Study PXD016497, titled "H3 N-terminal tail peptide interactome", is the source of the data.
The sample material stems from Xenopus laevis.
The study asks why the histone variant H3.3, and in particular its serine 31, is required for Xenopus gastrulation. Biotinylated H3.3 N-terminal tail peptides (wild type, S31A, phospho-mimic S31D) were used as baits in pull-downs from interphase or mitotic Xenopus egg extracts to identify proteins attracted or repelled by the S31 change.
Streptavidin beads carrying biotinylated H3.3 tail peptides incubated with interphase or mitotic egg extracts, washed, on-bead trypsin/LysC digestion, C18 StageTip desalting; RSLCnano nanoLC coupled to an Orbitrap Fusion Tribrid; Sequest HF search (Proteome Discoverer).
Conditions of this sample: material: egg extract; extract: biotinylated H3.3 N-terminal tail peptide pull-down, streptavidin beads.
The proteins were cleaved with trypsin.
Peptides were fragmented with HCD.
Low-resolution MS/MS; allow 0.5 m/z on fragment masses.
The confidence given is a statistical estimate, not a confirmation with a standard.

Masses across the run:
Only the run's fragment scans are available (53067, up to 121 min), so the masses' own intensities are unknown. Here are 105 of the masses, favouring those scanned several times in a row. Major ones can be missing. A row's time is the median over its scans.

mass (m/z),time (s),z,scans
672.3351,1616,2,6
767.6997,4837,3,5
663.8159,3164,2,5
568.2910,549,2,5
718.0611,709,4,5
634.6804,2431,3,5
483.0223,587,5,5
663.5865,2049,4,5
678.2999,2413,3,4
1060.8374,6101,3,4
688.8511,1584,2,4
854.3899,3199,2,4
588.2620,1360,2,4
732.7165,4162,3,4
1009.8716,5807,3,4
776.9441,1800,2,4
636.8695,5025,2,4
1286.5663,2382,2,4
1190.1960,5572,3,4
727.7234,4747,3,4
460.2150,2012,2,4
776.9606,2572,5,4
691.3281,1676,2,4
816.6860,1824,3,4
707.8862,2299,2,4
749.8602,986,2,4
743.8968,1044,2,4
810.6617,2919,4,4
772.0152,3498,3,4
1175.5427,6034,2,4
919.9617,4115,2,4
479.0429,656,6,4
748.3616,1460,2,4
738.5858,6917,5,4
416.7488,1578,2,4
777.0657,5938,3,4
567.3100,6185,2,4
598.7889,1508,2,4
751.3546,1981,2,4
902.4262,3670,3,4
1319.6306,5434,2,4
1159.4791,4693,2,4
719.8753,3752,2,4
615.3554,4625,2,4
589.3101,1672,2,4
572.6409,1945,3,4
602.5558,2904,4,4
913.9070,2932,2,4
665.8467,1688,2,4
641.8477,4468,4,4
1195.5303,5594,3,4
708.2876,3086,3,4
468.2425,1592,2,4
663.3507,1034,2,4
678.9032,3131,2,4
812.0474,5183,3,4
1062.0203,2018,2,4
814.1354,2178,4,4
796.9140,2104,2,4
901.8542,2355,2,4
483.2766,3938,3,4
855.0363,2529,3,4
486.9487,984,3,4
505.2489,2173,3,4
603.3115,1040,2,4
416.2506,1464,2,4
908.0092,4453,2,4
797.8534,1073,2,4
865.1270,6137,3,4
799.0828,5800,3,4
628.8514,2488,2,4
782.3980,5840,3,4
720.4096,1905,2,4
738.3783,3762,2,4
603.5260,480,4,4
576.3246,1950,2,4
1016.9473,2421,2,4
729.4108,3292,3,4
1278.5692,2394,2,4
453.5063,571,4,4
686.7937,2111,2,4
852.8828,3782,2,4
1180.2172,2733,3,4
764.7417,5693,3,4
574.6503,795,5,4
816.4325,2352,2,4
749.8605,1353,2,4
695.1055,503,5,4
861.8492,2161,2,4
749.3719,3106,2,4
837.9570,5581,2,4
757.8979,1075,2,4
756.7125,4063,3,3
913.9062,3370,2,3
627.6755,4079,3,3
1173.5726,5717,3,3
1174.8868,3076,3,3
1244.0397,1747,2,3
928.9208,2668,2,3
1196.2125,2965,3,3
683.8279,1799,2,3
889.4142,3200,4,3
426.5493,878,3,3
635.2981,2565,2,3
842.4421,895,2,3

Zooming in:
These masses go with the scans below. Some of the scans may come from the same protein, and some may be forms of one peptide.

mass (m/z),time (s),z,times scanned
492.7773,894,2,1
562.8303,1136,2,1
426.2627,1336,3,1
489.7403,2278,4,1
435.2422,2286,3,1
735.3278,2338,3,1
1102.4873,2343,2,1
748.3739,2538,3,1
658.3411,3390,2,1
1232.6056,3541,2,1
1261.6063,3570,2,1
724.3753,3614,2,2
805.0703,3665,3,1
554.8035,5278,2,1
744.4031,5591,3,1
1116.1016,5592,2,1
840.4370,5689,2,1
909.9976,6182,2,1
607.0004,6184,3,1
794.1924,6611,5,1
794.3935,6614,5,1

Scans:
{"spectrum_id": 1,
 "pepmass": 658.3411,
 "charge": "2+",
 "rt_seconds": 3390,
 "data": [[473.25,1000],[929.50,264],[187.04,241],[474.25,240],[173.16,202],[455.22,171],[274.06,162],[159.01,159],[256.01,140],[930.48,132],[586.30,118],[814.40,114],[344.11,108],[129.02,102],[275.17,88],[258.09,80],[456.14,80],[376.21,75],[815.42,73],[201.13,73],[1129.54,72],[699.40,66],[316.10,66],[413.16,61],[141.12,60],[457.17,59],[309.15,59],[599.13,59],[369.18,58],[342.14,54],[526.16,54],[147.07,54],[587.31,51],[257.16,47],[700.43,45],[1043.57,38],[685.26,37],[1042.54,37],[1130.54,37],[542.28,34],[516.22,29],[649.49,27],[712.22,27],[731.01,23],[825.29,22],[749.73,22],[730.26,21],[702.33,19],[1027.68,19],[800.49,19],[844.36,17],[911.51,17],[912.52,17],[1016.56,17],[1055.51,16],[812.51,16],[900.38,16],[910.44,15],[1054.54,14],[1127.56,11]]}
Explained peaks: 147.07: y1 +K | 275.17: y2 +Q | 376.21: y3 +T | 473.25: y4 +P | 586.30: y5 +I | 699.40: y6 +L | 814.40: y7 +D | 929.50: y8 +D | 1042.54: y9 +I | 1129.54: y10 +S | 187.04: b2 +GE | 274.06: b3 +S | 730.26: b7 | 129.02: y1-H2O | 258.09: y2-NH3 | 455.22: y4-H2O | 256.01: b3-H2O | 369.18: b4-H2O | 599.13: b6-H2O | 712.22: b7-H2O | 825.29: b8-H2O | 159.01: a2 | 649.49: precursor-H2O 2+ | 474.25: y4 M+1 | 587.31: y5 M+1 | 930.48: y8 M+1 | 1130.54: y10 M+1
Plausible peptides:
#1 GESIDDLIPTQK [0.99]
Source protein: a variant or close relative of creatine kinase (ckb.L, A0A974C888)

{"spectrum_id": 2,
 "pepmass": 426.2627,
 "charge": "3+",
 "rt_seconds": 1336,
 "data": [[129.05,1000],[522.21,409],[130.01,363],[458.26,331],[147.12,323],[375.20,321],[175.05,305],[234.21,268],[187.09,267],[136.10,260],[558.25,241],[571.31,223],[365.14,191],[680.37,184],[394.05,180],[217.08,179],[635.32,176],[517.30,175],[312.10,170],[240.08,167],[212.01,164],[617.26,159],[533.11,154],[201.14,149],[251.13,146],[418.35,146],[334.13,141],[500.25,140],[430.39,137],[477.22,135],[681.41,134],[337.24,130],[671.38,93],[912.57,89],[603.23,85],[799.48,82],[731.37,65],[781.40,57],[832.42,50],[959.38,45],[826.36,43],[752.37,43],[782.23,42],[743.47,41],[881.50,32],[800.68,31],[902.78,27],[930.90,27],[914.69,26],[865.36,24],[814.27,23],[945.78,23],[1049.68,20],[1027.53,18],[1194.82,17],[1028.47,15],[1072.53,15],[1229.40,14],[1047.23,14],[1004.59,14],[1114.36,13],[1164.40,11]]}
Explained peaks: 147.12: y1 +K | 234.21: y2 +S | 558.25: y5 +PNL | 671.38: y6 +L | 799.48: y7 +K | 912.57: y8 +I | 1049.68: y9 +H | 603.23: y11 2+ +GV | 129.05: b2 +AG | 365.14: b4 +VH | 240.08: b5 2+ +I | 522.21: b10 2+ | 217.08: y2-NH3 | 781.40: y7-H2O
Plausible peptides:
#1 AGVHIKLPNLSK [0.99]
Source protein: creatine kinase (ckb.L, A0A974C888)

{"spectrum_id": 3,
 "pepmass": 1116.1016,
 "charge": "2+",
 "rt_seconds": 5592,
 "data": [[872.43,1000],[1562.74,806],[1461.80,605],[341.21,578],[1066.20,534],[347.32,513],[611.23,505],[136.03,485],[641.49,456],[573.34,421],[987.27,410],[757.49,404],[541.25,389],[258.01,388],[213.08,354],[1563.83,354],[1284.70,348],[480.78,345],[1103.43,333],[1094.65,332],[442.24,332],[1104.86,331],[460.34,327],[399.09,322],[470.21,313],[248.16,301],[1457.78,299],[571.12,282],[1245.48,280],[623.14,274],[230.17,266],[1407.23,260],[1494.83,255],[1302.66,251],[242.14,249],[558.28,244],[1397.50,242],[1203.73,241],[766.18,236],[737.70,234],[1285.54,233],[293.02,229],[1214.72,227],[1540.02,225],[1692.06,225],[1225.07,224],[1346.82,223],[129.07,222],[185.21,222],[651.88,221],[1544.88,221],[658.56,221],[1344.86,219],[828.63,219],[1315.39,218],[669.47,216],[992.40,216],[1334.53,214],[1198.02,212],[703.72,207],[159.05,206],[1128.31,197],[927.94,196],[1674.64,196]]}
Explained peaks: 248.16: y2 +TK | 347.32: y3 +V | 460.34: y4 +L | 573.34: y5 +L | 757.49: y7 +AL | 828.63: y8 +A | 1346.82: y12 | 1461.80: y13 +D | 1562.74: y14 +T | 213.08: b2 +VL | 341.21: b3 +Q | 470.21: b4 +E | 541.25: b5 +A | 129.07: y1-H2O | 230.17: y2-H2O | 1214.72: y11-H2O | 1544.88: y14-H2O | 185.21: a2 | 442.24: a4 or y4-H2O | 669.47: y6-NH3 or b6 | 1563.83: y14 M+1
Plausible peptides:
#1 VLQEAQTDNEQFAALLLVTK [0.99]
Source protein: Neurochondrin (ncdn, Q640K1)

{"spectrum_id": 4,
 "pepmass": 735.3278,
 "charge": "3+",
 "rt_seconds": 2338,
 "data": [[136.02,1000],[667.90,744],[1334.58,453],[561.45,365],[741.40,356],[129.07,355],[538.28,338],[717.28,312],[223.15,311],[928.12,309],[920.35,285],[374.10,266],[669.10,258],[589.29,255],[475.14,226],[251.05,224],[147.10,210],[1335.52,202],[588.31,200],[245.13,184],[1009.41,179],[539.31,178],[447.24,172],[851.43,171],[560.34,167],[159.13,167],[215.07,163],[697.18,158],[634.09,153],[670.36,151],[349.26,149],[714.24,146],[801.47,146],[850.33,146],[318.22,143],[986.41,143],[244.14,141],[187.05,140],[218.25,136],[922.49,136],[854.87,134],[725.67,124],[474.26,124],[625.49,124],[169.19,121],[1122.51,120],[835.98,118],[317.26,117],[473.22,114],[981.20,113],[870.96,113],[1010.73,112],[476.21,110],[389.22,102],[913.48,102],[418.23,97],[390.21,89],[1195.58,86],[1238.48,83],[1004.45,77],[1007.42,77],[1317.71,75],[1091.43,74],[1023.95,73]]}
Explained peaks: 147.10: y1 +K | 218.25: y2 +A | 349.26: y3 +M | 714.24: y6 +NNH | 851.43: y7 +H | 922.49: y8 +A | 1009.41: y9 +S | 1122.51: y10 +L | 561.45: y10 2+ | 1334.58: y12 +PD | 667.90: y12 2+ | 741.40: y13 2+ +F | 928.12: y16 2+ +DEE | 251.05: b2 +YS | 1195.58: b10 | 129.07: y1-H2O | 447.24: b4-H2O | 589.29: b10-H2O 2+ | 223.15: a2 | 136.02: imm Y | 1335.52: y12 M+1
Plausible peptides:
#1 YSVDEEFPDLSAHNNHMAK [0.99]
Source protein: creatine kinase (ckb.L, A0A974C888)

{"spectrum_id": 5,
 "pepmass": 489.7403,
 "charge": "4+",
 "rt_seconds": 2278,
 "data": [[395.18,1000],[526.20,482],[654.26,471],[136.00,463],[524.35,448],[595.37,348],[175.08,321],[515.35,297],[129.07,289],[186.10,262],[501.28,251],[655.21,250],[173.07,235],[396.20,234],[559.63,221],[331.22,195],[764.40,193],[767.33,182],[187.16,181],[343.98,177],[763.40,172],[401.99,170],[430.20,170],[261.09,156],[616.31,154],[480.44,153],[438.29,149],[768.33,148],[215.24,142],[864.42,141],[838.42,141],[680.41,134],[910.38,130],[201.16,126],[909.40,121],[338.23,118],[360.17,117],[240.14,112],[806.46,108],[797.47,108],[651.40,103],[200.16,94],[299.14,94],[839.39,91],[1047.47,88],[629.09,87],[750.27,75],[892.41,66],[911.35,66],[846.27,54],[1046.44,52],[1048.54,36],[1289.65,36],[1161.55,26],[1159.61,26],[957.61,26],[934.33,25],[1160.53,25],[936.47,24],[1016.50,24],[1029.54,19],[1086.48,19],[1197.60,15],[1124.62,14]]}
Explained peaks: 175.08: y1 +R | 338.23: y2 +Y | 395.18: y3 +G | 526.20: y4 +M | 299.14: y5 2+ +A | 654.26: y6 +G | 767.33: y7 +L | 838.42: y8 +A | 909.40: y9 +A | 1046.44: y10 +H | 1159.61: y11 +L | 430.20: y12 3+ +E | 806.46: y15 2+ +EGH | 173.07: b4 2+ | 910.38: b9 | 1047.47: b10 +H | 524.35: b10 2+ | 559.63: b11 2+ +A | 595.37: b12 2+ +A | 680.41: b14 2+ +LG | 750.27: y7-NH3 | 1161.55: a12 | 797.47: y15-H2O 2+ or b8 | 136.00: imm Y | 396.20: y3 M+1 | 655.21: y6 M+1 | 839.39: y8 M+1 | 911.35: b9 M+1 | 1048.54: b10 M+1
Plausible peptides:
#1 SGTVEGHELHAALGAMGYR [0.99]
Source protein: LOC100037199 protein (sri.L, A2VDA2)

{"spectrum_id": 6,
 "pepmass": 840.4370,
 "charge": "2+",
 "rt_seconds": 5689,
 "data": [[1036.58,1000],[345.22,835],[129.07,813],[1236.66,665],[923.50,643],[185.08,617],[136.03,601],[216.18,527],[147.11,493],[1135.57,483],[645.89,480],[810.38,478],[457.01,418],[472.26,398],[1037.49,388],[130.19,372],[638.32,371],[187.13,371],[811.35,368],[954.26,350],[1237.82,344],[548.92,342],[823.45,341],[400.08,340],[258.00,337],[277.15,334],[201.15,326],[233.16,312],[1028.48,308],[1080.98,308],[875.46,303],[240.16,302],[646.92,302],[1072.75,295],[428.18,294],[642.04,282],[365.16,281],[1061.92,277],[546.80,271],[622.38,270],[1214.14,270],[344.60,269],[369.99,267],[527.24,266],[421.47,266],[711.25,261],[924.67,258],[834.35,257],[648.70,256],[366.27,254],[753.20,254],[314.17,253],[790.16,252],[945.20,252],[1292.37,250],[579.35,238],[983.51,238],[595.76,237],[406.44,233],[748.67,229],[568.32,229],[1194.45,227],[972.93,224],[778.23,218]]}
Explained peaks: 147.11: y1 +K | 365.16: y3 +FA | 638.32: y5 +SW | 810.38: y7 +GD | 923.50: y8 +L | 1036.58: y9 +L | 1135.57: y10 +V | 568.32: y10 2+ | 1236.66: y11 +T | 790.16: y14 2+ +NEV | 216.18: b2 +TN | 345.22: b3 +E | 129.07: y1-H2O | 527.24: b5-H2O | 924.67: y8 M+1 | 1037.49: y9 M+1 | 1237.82: y11 M+1
Plausible peptides:
#1 TNEVTVLLGDSWFAK [0.99]
Source protein: Protein phosphatase 1 regulatory subunit 19 (uri1.L, A0A1L8GL91)

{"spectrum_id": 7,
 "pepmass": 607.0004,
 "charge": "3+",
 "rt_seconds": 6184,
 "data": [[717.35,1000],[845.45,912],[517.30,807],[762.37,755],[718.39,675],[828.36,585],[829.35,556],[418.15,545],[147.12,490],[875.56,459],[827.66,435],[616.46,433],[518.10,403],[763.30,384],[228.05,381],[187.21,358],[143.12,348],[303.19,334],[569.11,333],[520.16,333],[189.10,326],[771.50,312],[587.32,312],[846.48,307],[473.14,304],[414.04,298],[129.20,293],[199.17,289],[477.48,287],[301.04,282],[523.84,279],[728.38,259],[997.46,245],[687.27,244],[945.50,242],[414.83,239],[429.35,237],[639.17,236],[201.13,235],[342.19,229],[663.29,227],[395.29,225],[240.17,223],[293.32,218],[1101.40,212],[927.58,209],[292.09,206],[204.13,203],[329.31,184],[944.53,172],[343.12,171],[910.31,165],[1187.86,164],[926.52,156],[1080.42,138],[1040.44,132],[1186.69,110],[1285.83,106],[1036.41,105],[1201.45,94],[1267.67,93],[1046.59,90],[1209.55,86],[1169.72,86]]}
Explained peaks: 147.12: y1 +K | 303.19: y3 +GV | 418.15: y4 +D | 517.30: y5 +V | 616.46: y6 +V | 717.35: y7 +T | 845.45: y8 +Q | 944.53: y9 +V | 473.14: y9 2+ | 1186.69: y11 +EL | 1285.83: y12 +V | 762.37: b7 | 875.56: b8 +L | 129.20: y1-H2O | 926.52: y9-H2O | 429.35: b8-H2O 2+ | 143.12: a2 | 763.30: b7 M+1 | 846.48: y8 M+1
Plausible peptides:
#1 LGFSEVELVQTVVDGVK [0.99]
Source protein: a variant or close relative of creatine kinase (ckb.L, A0A974C888)

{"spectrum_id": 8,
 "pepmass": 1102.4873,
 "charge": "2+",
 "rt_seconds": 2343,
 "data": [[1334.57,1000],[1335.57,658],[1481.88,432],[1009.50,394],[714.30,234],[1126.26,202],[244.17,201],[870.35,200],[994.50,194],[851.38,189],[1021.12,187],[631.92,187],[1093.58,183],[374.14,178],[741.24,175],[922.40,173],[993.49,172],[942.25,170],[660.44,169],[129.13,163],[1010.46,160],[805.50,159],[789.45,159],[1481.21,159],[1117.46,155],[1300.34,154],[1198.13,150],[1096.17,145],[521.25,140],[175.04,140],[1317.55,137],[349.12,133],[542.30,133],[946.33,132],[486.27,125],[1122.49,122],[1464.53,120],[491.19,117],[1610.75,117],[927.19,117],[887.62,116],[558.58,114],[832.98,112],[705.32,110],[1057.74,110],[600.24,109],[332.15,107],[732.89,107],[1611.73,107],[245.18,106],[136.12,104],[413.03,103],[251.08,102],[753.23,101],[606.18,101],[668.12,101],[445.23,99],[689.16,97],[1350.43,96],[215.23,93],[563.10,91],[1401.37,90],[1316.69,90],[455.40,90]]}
Same neutral mass as scan 4, at another charge and at about the same time. Shared peaks include that scan's y3, y6, y7, y8, y9, y10, y12 and y13 2+.
Explained peaks: 349.12: y3 +MAK | 486.27: y4 +H | 600.24: y5 +N | 714.30: y6 +N | 851.38: y7 +H | 922.40: y8 +A | 1009.50: y9 +S | 1122.49: y10 +L | 1334.57: y12 +PD | 1481.88: y13 +F | 741.24: y13 2+ | 1610.75: y14 +E | 1021.12: y18 2+ | 251.08: b2 +YS | 870.35: b7 | 129.13: y1-H2O | 1317.55: y12-NH3 | 705.32: b6-H2O | 332.15: b3-H2O or y3-NH3 | 1093.58: precursor-H2O 2+ | 1010.46: y9 M+1 | 1335.57: y12 M+1 | 1611.73: y14 M+1
Plausible peptides:
#1 YSVDEEFPDLSAHNNHMAK [0.99]
Source protein: creatine kinase (ckb.L, A0A974C888)

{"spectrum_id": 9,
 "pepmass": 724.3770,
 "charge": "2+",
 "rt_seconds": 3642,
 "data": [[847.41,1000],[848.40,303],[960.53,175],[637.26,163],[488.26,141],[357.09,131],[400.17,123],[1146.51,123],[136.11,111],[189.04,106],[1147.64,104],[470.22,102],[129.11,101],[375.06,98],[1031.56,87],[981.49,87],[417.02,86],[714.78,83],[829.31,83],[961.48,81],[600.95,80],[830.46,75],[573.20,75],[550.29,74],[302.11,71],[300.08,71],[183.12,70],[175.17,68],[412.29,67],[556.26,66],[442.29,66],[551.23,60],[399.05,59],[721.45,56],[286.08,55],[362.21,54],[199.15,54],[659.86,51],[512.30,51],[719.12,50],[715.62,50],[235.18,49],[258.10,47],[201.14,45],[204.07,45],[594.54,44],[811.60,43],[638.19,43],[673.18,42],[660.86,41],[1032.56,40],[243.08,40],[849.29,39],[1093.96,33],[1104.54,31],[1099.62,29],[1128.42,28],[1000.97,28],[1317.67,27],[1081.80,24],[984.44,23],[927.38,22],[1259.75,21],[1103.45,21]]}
Explained peaks: 362.21: y3 +TNK | 550.29: y5 +ST | 637.26: y6 +S | 847.41: y8 +PI | 960.53: y9 +L | 1031.56: y10 +A | 1146.51: y11 +D | 1259.75: y12 +L | 189.04: b2 +MG | 302.11: b3 +L | 417.02: b4 +D | 488.26: b5 +A | 129.11: y1-H2O | 243.08: y2-H2O | 829.31: y8-H2O | 399.05: b4-H2O | 470.22: b5-H2O | 573.20: a6 | 638.19: y6 M+1 | 848.40: y8 M+1 | 961.48: y9 M+1 | 1032.56: y10 M+1 | 1147.64: y11 M+1
Plausible peptides:
#1 MGLDALPISSTTNK [0.99]
Source protein: Pre-mRNA 3'-end-processing factor FIP1 (fip1l1.S, A0A8J1LRH3)

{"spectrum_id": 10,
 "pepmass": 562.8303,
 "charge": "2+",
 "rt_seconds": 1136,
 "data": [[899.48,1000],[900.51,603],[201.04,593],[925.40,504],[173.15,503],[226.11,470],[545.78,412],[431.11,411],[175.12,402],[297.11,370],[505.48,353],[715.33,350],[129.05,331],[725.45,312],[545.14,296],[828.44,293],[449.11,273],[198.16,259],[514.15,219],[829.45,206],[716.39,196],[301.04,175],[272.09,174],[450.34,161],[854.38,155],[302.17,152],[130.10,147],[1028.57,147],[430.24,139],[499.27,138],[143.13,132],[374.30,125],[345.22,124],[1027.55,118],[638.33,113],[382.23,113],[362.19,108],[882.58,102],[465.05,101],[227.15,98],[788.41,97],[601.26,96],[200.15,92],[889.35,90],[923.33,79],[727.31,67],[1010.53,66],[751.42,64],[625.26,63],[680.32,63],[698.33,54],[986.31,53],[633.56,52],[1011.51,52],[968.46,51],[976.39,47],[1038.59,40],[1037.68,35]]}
Explained peaks: 175.12: y1 +R | 374.30: y3 +AK | 601.26: y5 +NI | 715.33: y6 +N | 828.44: y7 +L | 899.48: y8 +A | 1027.55: y9 +Q | 226.11: b2 +PQ | 297.11: b3 +A | 638.33: b6 +LNN | 751.42: b7 +I | 698.33: y6-NH3 | 1010.53: y9-NH3 | 198.16: a2 | 382.23: a4 | 716.39: y6 M+1 | 900.51: y8 M+1 | 1011.51: y9-NH3 M+1
Plausible peptides:
#1 PQALNNIAKR [0.99]
Source protein: LOC100037199 protein (sri.L, A2VDA2)

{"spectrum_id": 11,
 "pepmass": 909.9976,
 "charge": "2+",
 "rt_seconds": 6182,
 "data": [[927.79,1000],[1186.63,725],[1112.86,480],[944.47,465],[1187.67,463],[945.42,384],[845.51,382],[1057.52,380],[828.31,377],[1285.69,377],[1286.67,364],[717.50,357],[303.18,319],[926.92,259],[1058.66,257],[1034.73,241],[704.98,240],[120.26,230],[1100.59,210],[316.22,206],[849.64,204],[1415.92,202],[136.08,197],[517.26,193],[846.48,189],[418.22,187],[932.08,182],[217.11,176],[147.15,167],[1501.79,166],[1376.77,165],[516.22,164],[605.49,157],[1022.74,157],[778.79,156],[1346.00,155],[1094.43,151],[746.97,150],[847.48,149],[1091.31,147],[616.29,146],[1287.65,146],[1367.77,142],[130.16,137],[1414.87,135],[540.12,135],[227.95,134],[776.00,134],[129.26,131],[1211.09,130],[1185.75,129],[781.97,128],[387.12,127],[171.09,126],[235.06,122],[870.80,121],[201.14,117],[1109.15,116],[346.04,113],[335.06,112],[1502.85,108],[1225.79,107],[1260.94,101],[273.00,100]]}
The same neutral mass as scan 7, at another charge and at about the same time. Recurring here: scan 7's y4, y5, y6, y7, y8, y9, y11 and y12.
Explained peaks: 147.15: y1 +K | 303.18: y3 +GV | 418.22: y4 +D | 517.26: y5 +V | 616.29: y6 +V | 717.50: y7 +T | 845.51: y8 +Q | 944.47: y9 +V | 1057.52: y10 +L | 1186.63: y11 +E | 1285.69: y12 +V | 1414.87: y13 +E | 1501.79: y14 +S | 171.09: b2 +LG | 387.12: b4-H2O | 516.22: b5-H2O | 846.48: y8 M+1 | 1058.66: y10 M+1 | 1187.67: y11 M+1 | 1286.67: y12 M+1 | 1502.85: y14 M+1
Plausible peptides:
#1 LGFSEVELVQTVVDGVK [0.99]
Source protein: a variant or close relative of creatine kinase (ckb.L, A0A974C888)

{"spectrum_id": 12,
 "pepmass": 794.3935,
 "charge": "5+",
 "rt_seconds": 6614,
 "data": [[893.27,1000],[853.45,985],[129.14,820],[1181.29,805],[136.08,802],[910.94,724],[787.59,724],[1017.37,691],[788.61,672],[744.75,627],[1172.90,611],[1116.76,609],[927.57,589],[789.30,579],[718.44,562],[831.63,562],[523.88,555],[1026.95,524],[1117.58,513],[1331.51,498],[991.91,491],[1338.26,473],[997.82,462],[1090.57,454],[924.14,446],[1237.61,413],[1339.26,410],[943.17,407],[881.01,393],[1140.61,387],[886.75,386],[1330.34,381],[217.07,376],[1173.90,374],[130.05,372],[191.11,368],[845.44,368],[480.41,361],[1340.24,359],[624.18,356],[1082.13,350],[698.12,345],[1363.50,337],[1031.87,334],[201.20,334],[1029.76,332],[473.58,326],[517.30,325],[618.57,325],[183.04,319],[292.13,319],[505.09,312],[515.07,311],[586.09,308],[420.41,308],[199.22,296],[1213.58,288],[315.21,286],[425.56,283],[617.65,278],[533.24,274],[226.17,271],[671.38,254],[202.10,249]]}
Explained peaks: 617.65: y9 2+ | 1116.76: y18 2+ | 1181.29: y19 2+ +E | 1237.61: y20 2+ +L | 1338.26: y22 2+ +SN | 292.13: b3 +YGA | 533.24: b5 +QL | 718.44: b7 +GQ | 831.63: b8 +I | 129.14: y1-H2O | 1213.58: b32-H2O 3+ or b32-NH3 3+ | 136.08: imm Y
Plausible peptides:
#1 YGAQLGQIQSMISNLEAQLVDLRSDMERQNHEYK picked at isotope +3 [0.90]
Source protein: Keratin, type I cytoskeletal 19 (XELAEV_18045881mg, A0A974BS38) (or a close relative)

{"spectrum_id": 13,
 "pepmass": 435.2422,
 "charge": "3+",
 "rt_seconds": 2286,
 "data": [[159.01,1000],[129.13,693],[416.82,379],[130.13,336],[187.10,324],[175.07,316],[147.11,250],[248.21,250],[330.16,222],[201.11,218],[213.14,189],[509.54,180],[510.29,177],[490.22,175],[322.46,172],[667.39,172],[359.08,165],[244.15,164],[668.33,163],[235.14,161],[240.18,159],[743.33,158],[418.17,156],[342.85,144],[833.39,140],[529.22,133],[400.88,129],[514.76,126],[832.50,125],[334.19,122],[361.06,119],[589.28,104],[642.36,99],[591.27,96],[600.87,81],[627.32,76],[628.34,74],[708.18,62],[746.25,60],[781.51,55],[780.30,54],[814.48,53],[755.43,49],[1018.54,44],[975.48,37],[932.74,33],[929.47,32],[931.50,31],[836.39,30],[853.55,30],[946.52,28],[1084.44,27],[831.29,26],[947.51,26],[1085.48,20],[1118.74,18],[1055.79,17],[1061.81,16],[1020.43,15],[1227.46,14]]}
Explained peaks: 147.11: y1 +K | 248.21: y2 +T | 490.22: y4 +LE | 589.28: y5 +V | 240.18: y6 3+ +K | 832.50: y7 +D | 416.82: y7 2+ | 931.50: y8 +V | 1018.54: y9 +S | 510.29: y9 2+ | 187.10: b2 +DA | 814.48: b8 | 529.22: b10 2+ +LE | 129.13: y1-H2O | 159.01: a2 | 359.08: y6 2+ or y3-H2O
Plausible peptides:
#1 DAVSVDKVLETK [0.99]
Source protein: Heterogeneous nuclear ribonucleoprotein D-like-B (hnrnpdl-b, Q6NU14)

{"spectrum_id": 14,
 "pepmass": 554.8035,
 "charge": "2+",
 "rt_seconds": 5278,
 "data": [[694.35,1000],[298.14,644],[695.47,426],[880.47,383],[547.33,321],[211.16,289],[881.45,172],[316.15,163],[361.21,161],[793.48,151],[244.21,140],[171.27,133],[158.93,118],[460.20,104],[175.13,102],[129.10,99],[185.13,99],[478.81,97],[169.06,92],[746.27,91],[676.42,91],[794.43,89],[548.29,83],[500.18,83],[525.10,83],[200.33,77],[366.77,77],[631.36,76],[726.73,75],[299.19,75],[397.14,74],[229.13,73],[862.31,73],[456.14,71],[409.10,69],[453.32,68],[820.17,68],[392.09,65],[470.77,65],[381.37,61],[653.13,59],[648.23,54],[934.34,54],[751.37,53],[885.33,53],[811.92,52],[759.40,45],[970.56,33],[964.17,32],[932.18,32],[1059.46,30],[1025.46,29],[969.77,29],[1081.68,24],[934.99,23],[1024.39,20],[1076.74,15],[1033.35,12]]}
Explained peaks: 175.13: y1 +R | 361.21: y3 +VS | 460.20: y4 +V | 547.33: y5 +S | 694.35: y6 +F | 793.48: y7 +V | 880.47: y8 +S | 229.13: b2 +(ac)-SV | 316.15: b3 +S | 934.34: b9 | 244.21: y2-H2O | 676.42: y6-H2O | 211.16: b2-H2O | 298.14: b3-H2O | 631.36: b6-H2O | 548.29: y5 M+1 | 695.47: y6 M+1 | 794.43: y7 M+1 | 881.45: y8 M+1
Plausible peptides:
#1 (ac)-SVSVFSVVSR [0.99]
Source protein: Dolichyl-diphosphooligosaccharide--protein glycosyltransferase subunit dad1 (dad1, P46967)

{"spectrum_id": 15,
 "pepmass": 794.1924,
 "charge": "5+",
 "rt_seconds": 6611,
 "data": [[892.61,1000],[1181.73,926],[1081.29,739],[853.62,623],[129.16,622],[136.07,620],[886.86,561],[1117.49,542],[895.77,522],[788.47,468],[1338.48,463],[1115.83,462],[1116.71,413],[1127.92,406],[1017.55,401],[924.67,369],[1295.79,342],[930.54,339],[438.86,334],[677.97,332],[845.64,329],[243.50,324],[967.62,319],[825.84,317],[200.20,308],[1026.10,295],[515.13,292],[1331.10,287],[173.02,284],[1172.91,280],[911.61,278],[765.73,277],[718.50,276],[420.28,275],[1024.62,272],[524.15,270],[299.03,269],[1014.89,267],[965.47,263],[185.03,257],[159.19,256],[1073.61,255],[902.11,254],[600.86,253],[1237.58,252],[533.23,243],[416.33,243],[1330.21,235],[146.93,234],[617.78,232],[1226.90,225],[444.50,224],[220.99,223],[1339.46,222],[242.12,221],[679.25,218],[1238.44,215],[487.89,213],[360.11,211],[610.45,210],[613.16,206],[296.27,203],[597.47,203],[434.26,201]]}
Explained peaks: 487.89: y7 2+ | 617.78: y9 2+ +ME | 853.62: y13 2+ | 1081.29: y17 2+ | 1237.58: y20 2+ +LEA | 825.84: y20 3+ | 1338.48: y22 2+ +SN | 892.61: y22 3+ | 930.54: y23 3+ +I | 220.99: b2 +YG | 420.28: b4 +AQ | 533.23: b5 +L | 718.50: b7 +GQ | 416.33: b8 2+ +I | 129.16: y1-H2O | 136.07: imm Y
Plausible peptides:
#1 YGAQLGQIQSMISNLEAQLVDLRSDMERQNHEYK picked at isotope +2 [0.75]
#2 YGAQLGQIQSMISNLEAQLVDLRSDMERQN(deam)HEYK picked at isotope +1 [0.10]
Source protein: Keratin, type I cytoskeletal 19 (XELAEV_18045881mg, A0A974BS38) (or a close relative)

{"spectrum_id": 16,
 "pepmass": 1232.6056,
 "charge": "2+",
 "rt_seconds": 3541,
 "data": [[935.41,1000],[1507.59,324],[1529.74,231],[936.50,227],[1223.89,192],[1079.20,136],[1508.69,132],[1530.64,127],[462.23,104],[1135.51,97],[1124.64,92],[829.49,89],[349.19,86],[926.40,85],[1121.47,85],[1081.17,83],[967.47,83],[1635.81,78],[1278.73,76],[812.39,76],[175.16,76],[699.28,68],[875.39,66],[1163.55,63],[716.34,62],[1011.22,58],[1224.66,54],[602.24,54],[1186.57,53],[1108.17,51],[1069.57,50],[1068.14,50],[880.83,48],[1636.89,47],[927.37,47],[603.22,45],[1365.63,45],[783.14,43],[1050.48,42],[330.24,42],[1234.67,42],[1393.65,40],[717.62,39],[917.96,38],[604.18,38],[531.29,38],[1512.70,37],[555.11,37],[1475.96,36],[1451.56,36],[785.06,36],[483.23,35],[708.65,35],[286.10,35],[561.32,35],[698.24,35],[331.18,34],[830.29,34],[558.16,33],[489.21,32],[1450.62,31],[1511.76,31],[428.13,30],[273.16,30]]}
Explained peaks: 175.16: y1 +R | 349.19: y3 +SS | 462.23: y4 +L | 561.32: y5 +V | 935.41: y8 +PNY | 1050.48: y9 +D | 1163.55: y10 +L | 1278.73: y11 +D | 1393.65: y12 +D | 1450.62: y13 +G | 1507.59: y14 +G | 1635.81: y15 +K | 967.47: y18 2+ +ANL | 1011.22: y19 2+ +S | 1068.14: y20 2+ +N | 1124.64: y21 2+ +I | 330.24: b3 +TDI | 531.29: b5 +NS | 602.24: b6 +A | 716.34: b7 +N | 829.49: b8 +L | 1186.57: b12 | 1529.74: b15 +DLD | 698.24: b7-H2O | 699.28: b7-NH3 | 812.39: b8-NH3 | 1511.76: b15-H2O | 1512.70: b15-NH3 | 1223.89: precursor-H2O 2+ | 830.29: b8 M+1 | 936.50: y8 M+1 | 1508.69: y14 M+1 | 1530.64: b15 M+1 | 1636.89: y15 M+1
Plausible peptides:
#1 TDINSANLKGGDDLDPNYVLSSR [0.99]
Source protein: creatine kinase (ckb.L, A0A974C888)

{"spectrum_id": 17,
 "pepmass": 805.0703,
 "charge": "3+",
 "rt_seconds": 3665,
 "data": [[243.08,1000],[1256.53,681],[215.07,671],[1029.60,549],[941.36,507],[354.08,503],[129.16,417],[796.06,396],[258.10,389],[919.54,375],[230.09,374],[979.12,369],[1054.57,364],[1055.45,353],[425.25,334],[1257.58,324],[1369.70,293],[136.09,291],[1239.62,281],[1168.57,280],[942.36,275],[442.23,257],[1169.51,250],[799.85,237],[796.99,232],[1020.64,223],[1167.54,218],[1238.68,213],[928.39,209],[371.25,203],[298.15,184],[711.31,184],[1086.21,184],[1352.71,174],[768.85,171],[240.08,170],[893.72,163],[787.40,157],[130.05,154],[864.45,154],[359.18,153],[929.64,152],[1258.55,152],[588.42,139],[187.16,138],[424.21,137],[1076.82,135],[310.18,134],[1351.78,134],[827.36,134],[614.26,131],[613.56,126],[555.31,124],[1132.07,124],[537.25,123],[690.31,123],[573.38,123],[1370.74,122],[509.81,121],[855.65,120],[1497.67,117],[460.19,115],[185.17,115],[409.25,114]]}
Explained peaks: 919.54: y8 | 460.19: y8 2+ | 1256.53: y11 +SSY | 1369.70: y12 +I | 1497.67: y13 +Q | 799.85: y14 2+ +T | 864.45: y15 2+ +E | 928.39: y16 2+ +Q | 979.12: y17 2+ +T | 1029.60: y18 2+ +T | 1086.21: y19 2+ +I | 243.08: b2 +LE | 1020.64: y18-H2O 2+ | 215.07: a2 | 787.40: a7 | 136.09: imm Y | 1257.58: y11 M+1 | 1370.74: y12 M+1
Plausible peptides:
#1 LEITTQETQISSYEDELSKAK [0.99]
Source protein: Epidermal growth factor receptor substrate 15 (XELAEV_18023167mg, A0A974HPG0)

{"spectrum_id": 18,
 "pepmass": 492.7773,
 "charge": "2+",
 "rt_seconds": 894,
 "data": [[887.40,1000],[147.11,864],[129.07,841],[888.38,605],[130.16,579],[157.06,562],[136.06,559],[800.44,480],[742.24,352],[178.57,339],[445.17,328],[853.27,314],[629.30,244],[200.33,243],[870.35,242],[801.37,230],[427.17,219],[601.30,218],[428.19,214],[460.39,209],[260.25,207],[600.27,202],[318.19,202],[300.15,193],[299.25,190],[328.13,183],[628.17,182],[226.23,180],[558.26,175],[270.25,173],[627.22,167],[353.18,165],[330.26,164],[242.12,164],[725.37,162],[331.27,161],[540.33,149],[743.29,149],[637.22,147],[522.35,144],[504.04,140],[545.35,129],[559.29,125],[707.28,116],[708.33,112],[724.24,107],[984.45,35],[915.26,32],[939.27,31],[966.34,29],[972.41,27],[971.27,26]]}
Explained peaks: 147.11: y1 +K | 260.25: y2 +L | 445.17: y4 +NA | 558.26: y5 +L | 629.30: y6 +A | 800.44: y8 +GN | 887.40: y9 +S | 242.12: b3 +PSG | 427.17: b5 +NA | 540.33: b6 +L | 725.37: b8 +NA | 129.07: y1-H2O | 870.35: y9-NH3 | 522.35: b6-H2O | 637.22: b7-NH3 | 707.28: b8-H2O | 157.06: a2 | 328.13: a4 | 801.37: y8 M+1 | 888.38: y9 M+1
Plausible peptides:
#1 PSGNALNALK [0.99]
Source protein: a variant or close relative of creatine kinase (ckb.L, A0A974C888)

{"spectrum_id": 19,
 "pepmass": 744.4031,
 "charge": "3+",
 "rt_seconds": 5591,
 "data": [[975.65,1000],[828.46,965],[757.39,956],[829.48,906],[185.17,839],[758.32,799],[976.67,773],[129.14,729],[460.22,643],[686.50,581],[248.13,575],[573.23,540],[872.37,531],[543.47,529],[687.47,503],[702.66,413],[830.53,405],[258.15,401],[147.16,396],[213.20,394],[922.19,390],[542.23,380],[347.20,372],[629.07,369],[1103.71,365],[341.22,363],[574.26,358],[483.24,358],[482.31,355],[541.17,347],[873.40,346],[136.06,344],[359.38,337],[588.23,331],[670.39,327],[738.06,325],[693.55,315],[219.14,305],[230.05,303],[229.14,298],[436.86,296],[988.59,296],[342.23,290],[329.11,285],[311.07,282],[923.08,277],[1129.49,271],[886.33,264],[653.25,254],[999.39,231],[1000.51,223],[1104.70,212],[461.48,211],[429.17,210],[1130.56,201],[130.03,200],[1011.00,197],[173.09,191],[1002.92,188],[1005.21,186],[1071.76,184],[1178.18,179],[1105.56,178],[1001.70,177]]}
Same neutral mass as scan 3, in a different charge state and at about the same time. The peaks in common include that scan's b3, b5, y2, y3, y4, y5, y7 and y8.
Explained peaks: 147.16: y1 +K | 248.13: y2 +T | 347.20: y3 +V | 460.22: y4 +L | 573.23: y5 +L | 686.50: y6 +L | 757.39: y7 +A | 828.46: y8 +A | 975.65: y9 +F | 1103.71: y10 +Q | 213.20: b2 +VL | 341.22: b3 +Q | 541.17: b5 +EA | 999.39: b9 | 629.07: b11 2+ +EQ | 702.66: b12 2+ +F | 738.06: b13 2+ +A | 886.33: b16 2+ +ALL | 129.14: y1-H2O | 329.11: y3-H2O | 185.17: a2 | 976.67: y9 M+1 | 1104.70: y10 M+1
Plausible peptides:
#1 VLQEAQTDNEQFAALLLVTK [0.99]
Source protein: Neurochondrin (ncdn, Q640K1)

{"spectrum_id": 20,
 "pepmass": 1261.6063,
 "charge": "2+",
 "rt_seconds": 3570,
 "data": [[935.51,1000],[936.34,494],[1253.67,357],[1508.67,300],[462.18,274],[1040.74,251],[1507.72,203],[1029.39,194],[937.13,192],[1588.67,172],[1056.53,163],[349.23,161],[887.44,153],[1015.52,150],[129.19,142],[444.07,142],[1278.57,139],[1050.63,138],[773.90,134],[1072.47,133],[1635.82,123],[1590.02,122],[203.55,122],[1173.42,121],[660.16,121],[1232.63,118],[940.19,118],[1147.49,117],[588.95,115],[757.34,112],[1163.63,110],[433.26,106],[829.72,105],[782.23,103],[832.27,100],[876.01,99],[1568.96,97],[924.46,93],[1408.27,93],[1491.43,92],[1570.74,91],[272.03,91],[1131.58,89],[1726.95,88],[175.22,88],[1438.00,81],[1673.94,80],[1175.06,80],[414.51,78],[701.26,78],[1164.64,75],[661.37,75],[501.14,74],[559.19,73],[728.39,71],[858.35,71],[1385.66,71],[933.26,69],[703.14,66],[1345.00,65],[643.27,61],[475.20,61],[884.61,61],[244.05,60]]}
Explained peaks: 175.22: y1 +R | 349.23: y3 +SS | 462.18: y4 +L | 935.51: y8 | 1050.63: y9 +D | 1163.63: y10 +L | 1278.57: y11 +D | 1507.72: y14 +GGD | 1635.82: y15 +K | 444.07: b4 | 660.16: b6 +SE | 887.44: b8 +NL | 1015.52: b9 +K | 1072.47: b10 +G | 244.05: y2-H2O | 643.27: b6-NH3 | 757.34: b7-NH3 | 1570.74: b15-NH3 | 936.34: y8 M+1 | 1164.64: y10 M+1
Plausible peptides:
#1 TDLNSENLKGGDDLDPNYVLSSR [0.99]
Source protein: a variant or close relative of creatine kinase (ckb.L, A0A974C888)

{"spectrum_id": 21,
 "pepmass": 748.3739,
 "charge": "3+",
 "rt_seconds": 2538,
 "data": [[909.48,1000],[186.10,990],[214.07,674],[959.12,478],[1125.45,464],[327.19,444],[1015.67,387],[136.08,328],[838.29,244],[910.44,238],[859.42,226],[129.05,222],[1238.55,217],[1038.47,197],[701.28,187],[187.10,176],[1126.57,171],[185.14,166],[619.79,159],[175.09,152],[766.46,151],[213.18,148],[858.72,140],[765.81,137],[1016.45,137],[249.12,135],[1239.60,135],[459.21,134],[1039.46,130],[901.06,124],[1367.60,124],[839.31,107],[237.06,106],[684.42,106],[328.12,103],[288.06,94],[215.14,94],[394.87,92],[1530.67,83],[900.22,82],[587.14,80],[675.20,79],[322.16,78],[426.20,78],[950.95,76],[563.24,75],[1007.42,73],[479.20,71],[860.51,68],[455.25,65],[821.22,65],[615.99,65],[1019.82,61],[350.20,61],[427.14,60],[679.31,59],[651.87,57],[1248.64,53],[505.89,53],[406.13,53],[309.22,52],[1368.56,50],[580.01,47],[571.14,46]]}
Explained peaks: 175.09: y1 +R | 459.21: y4 +GQV | 701.28: y6 +NQ | 838.29: y7 +H | 455.25: y8 2+ +A | 1038.47: y9 +E | 1125.45: y10 +S | 563.24: y10 2+ | 1238.55: y11 +L | 619.79: y11 2+ | 1367.60: y12 +E | 684.42: y12 2+ | 1530.67: y13 +Y | 765.81: y13 2+ | 858.72: y15 2+ +GE | 959.12: y17 2+ +VT | 1015.67: y18 2+ +L | 214.07: b2 +NV | 327.19: b3 +L | 426.20: b4 +V | 675.20: y12-H2O 2+ | 309.22: b3-H2O | 186.10: a2 | 909.48: y8 or y16 2+ | 136.08: imm Y | 839.31: y7 M+1 | 1039.46: y9 M+1 | 1126.57: y10 M+1 | 1239.60: y11 M+1 | 1368.56: y12 M+1
Plausible peptides:
#1 NVLVTGEYELSEAHNQGQVR [0.99]
Source protein: MGC85513 protein (tmed10.L, Q9PT59)

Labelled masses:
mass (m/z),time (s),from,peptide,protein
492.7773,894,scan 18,PSGNALNALK,a variant or close relative of ckb.L
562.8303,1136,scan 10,PQALNNIAKR,sri.L
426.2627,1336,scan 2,AGVHIKLPNLSK,ckb.L
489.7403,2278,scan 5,SGTVEGHELHAALGAMGYR,sri.L
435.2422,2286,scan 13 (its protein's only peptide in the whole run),DAVSVDKVLETK,hnrnpdl-b (rests on one peptide)
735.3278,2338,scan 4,YSVDEEFPDLSAHNNHMAK,ckb.L
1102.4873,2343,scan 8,YSVDEEFPDLSAHNNHMAK,ckb.L
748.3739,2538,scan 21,NVLVTGEYELSEAHNQGQVR,tmed10.L
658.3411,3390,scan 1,GESIDDLIPTQK,a variant or close relative of ckb.L
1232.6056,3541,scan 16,TDINSANLKGGDDLDPNYVLSSR,ckb.L
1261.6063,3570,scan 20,TDLNSENLKGGDDLDPNYVLSSR,a variant or close relative of ckb.L
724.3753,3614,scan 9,MGLDALPISSTTNK,fip1l1.S
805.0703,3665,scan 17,LEITTQETQISSYEDELSKAK,Epidermal growth factor receptor substrate 15 (A0A974HPG0)
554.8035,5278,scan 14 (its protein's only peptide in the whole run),(ac)-SVSVFSVVSR,dad1 (rests on one peptide)
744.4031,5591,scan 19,VLQEAQTDNEQFAALLLVTK,ncdn
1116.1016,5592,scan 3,VLQEAQTDNEQFAALLLVTK,ncdn
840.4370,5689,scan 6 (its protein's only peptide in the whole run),TNEVTVLLGDSWFAK,uri1.L (rests on one peptide)
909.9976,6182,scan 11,LGFSEVELVQTVVDGVK,a variant or close relative of ckb.L
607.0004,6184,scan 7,LGFSEVELVQTVVDGVK,a variant or close relative of ckb.L
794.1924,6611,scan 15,YGAQLGQIQSMISNLEAQLVDLRSDMERQNHEYK picked at isotope +2 (uncertain),"Keratin, type I cytoskeletal 19 (A0A974BS38) (or a close relative)"
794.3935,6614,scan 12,YGAQLGQIQSMISNLEAQLVDLRSDMERQNHEYK picked at isotope +3,"Keratin, type I cytoskeletal 19 (A0A974BS38) (or a close relative)"

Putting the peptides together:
- Scans 1, 2, 4, 7, 8, 11, 16, 18 and 20: 7 peptides of creatine kinase (ckb.L, A0A974C888) or of its close relatives.
- Scans 5 and 10: 2 peptides of LOC100037199 protein (sri.L, A2VDA2). These scans cover residues 115-133 and 136-145 of its 196 residues.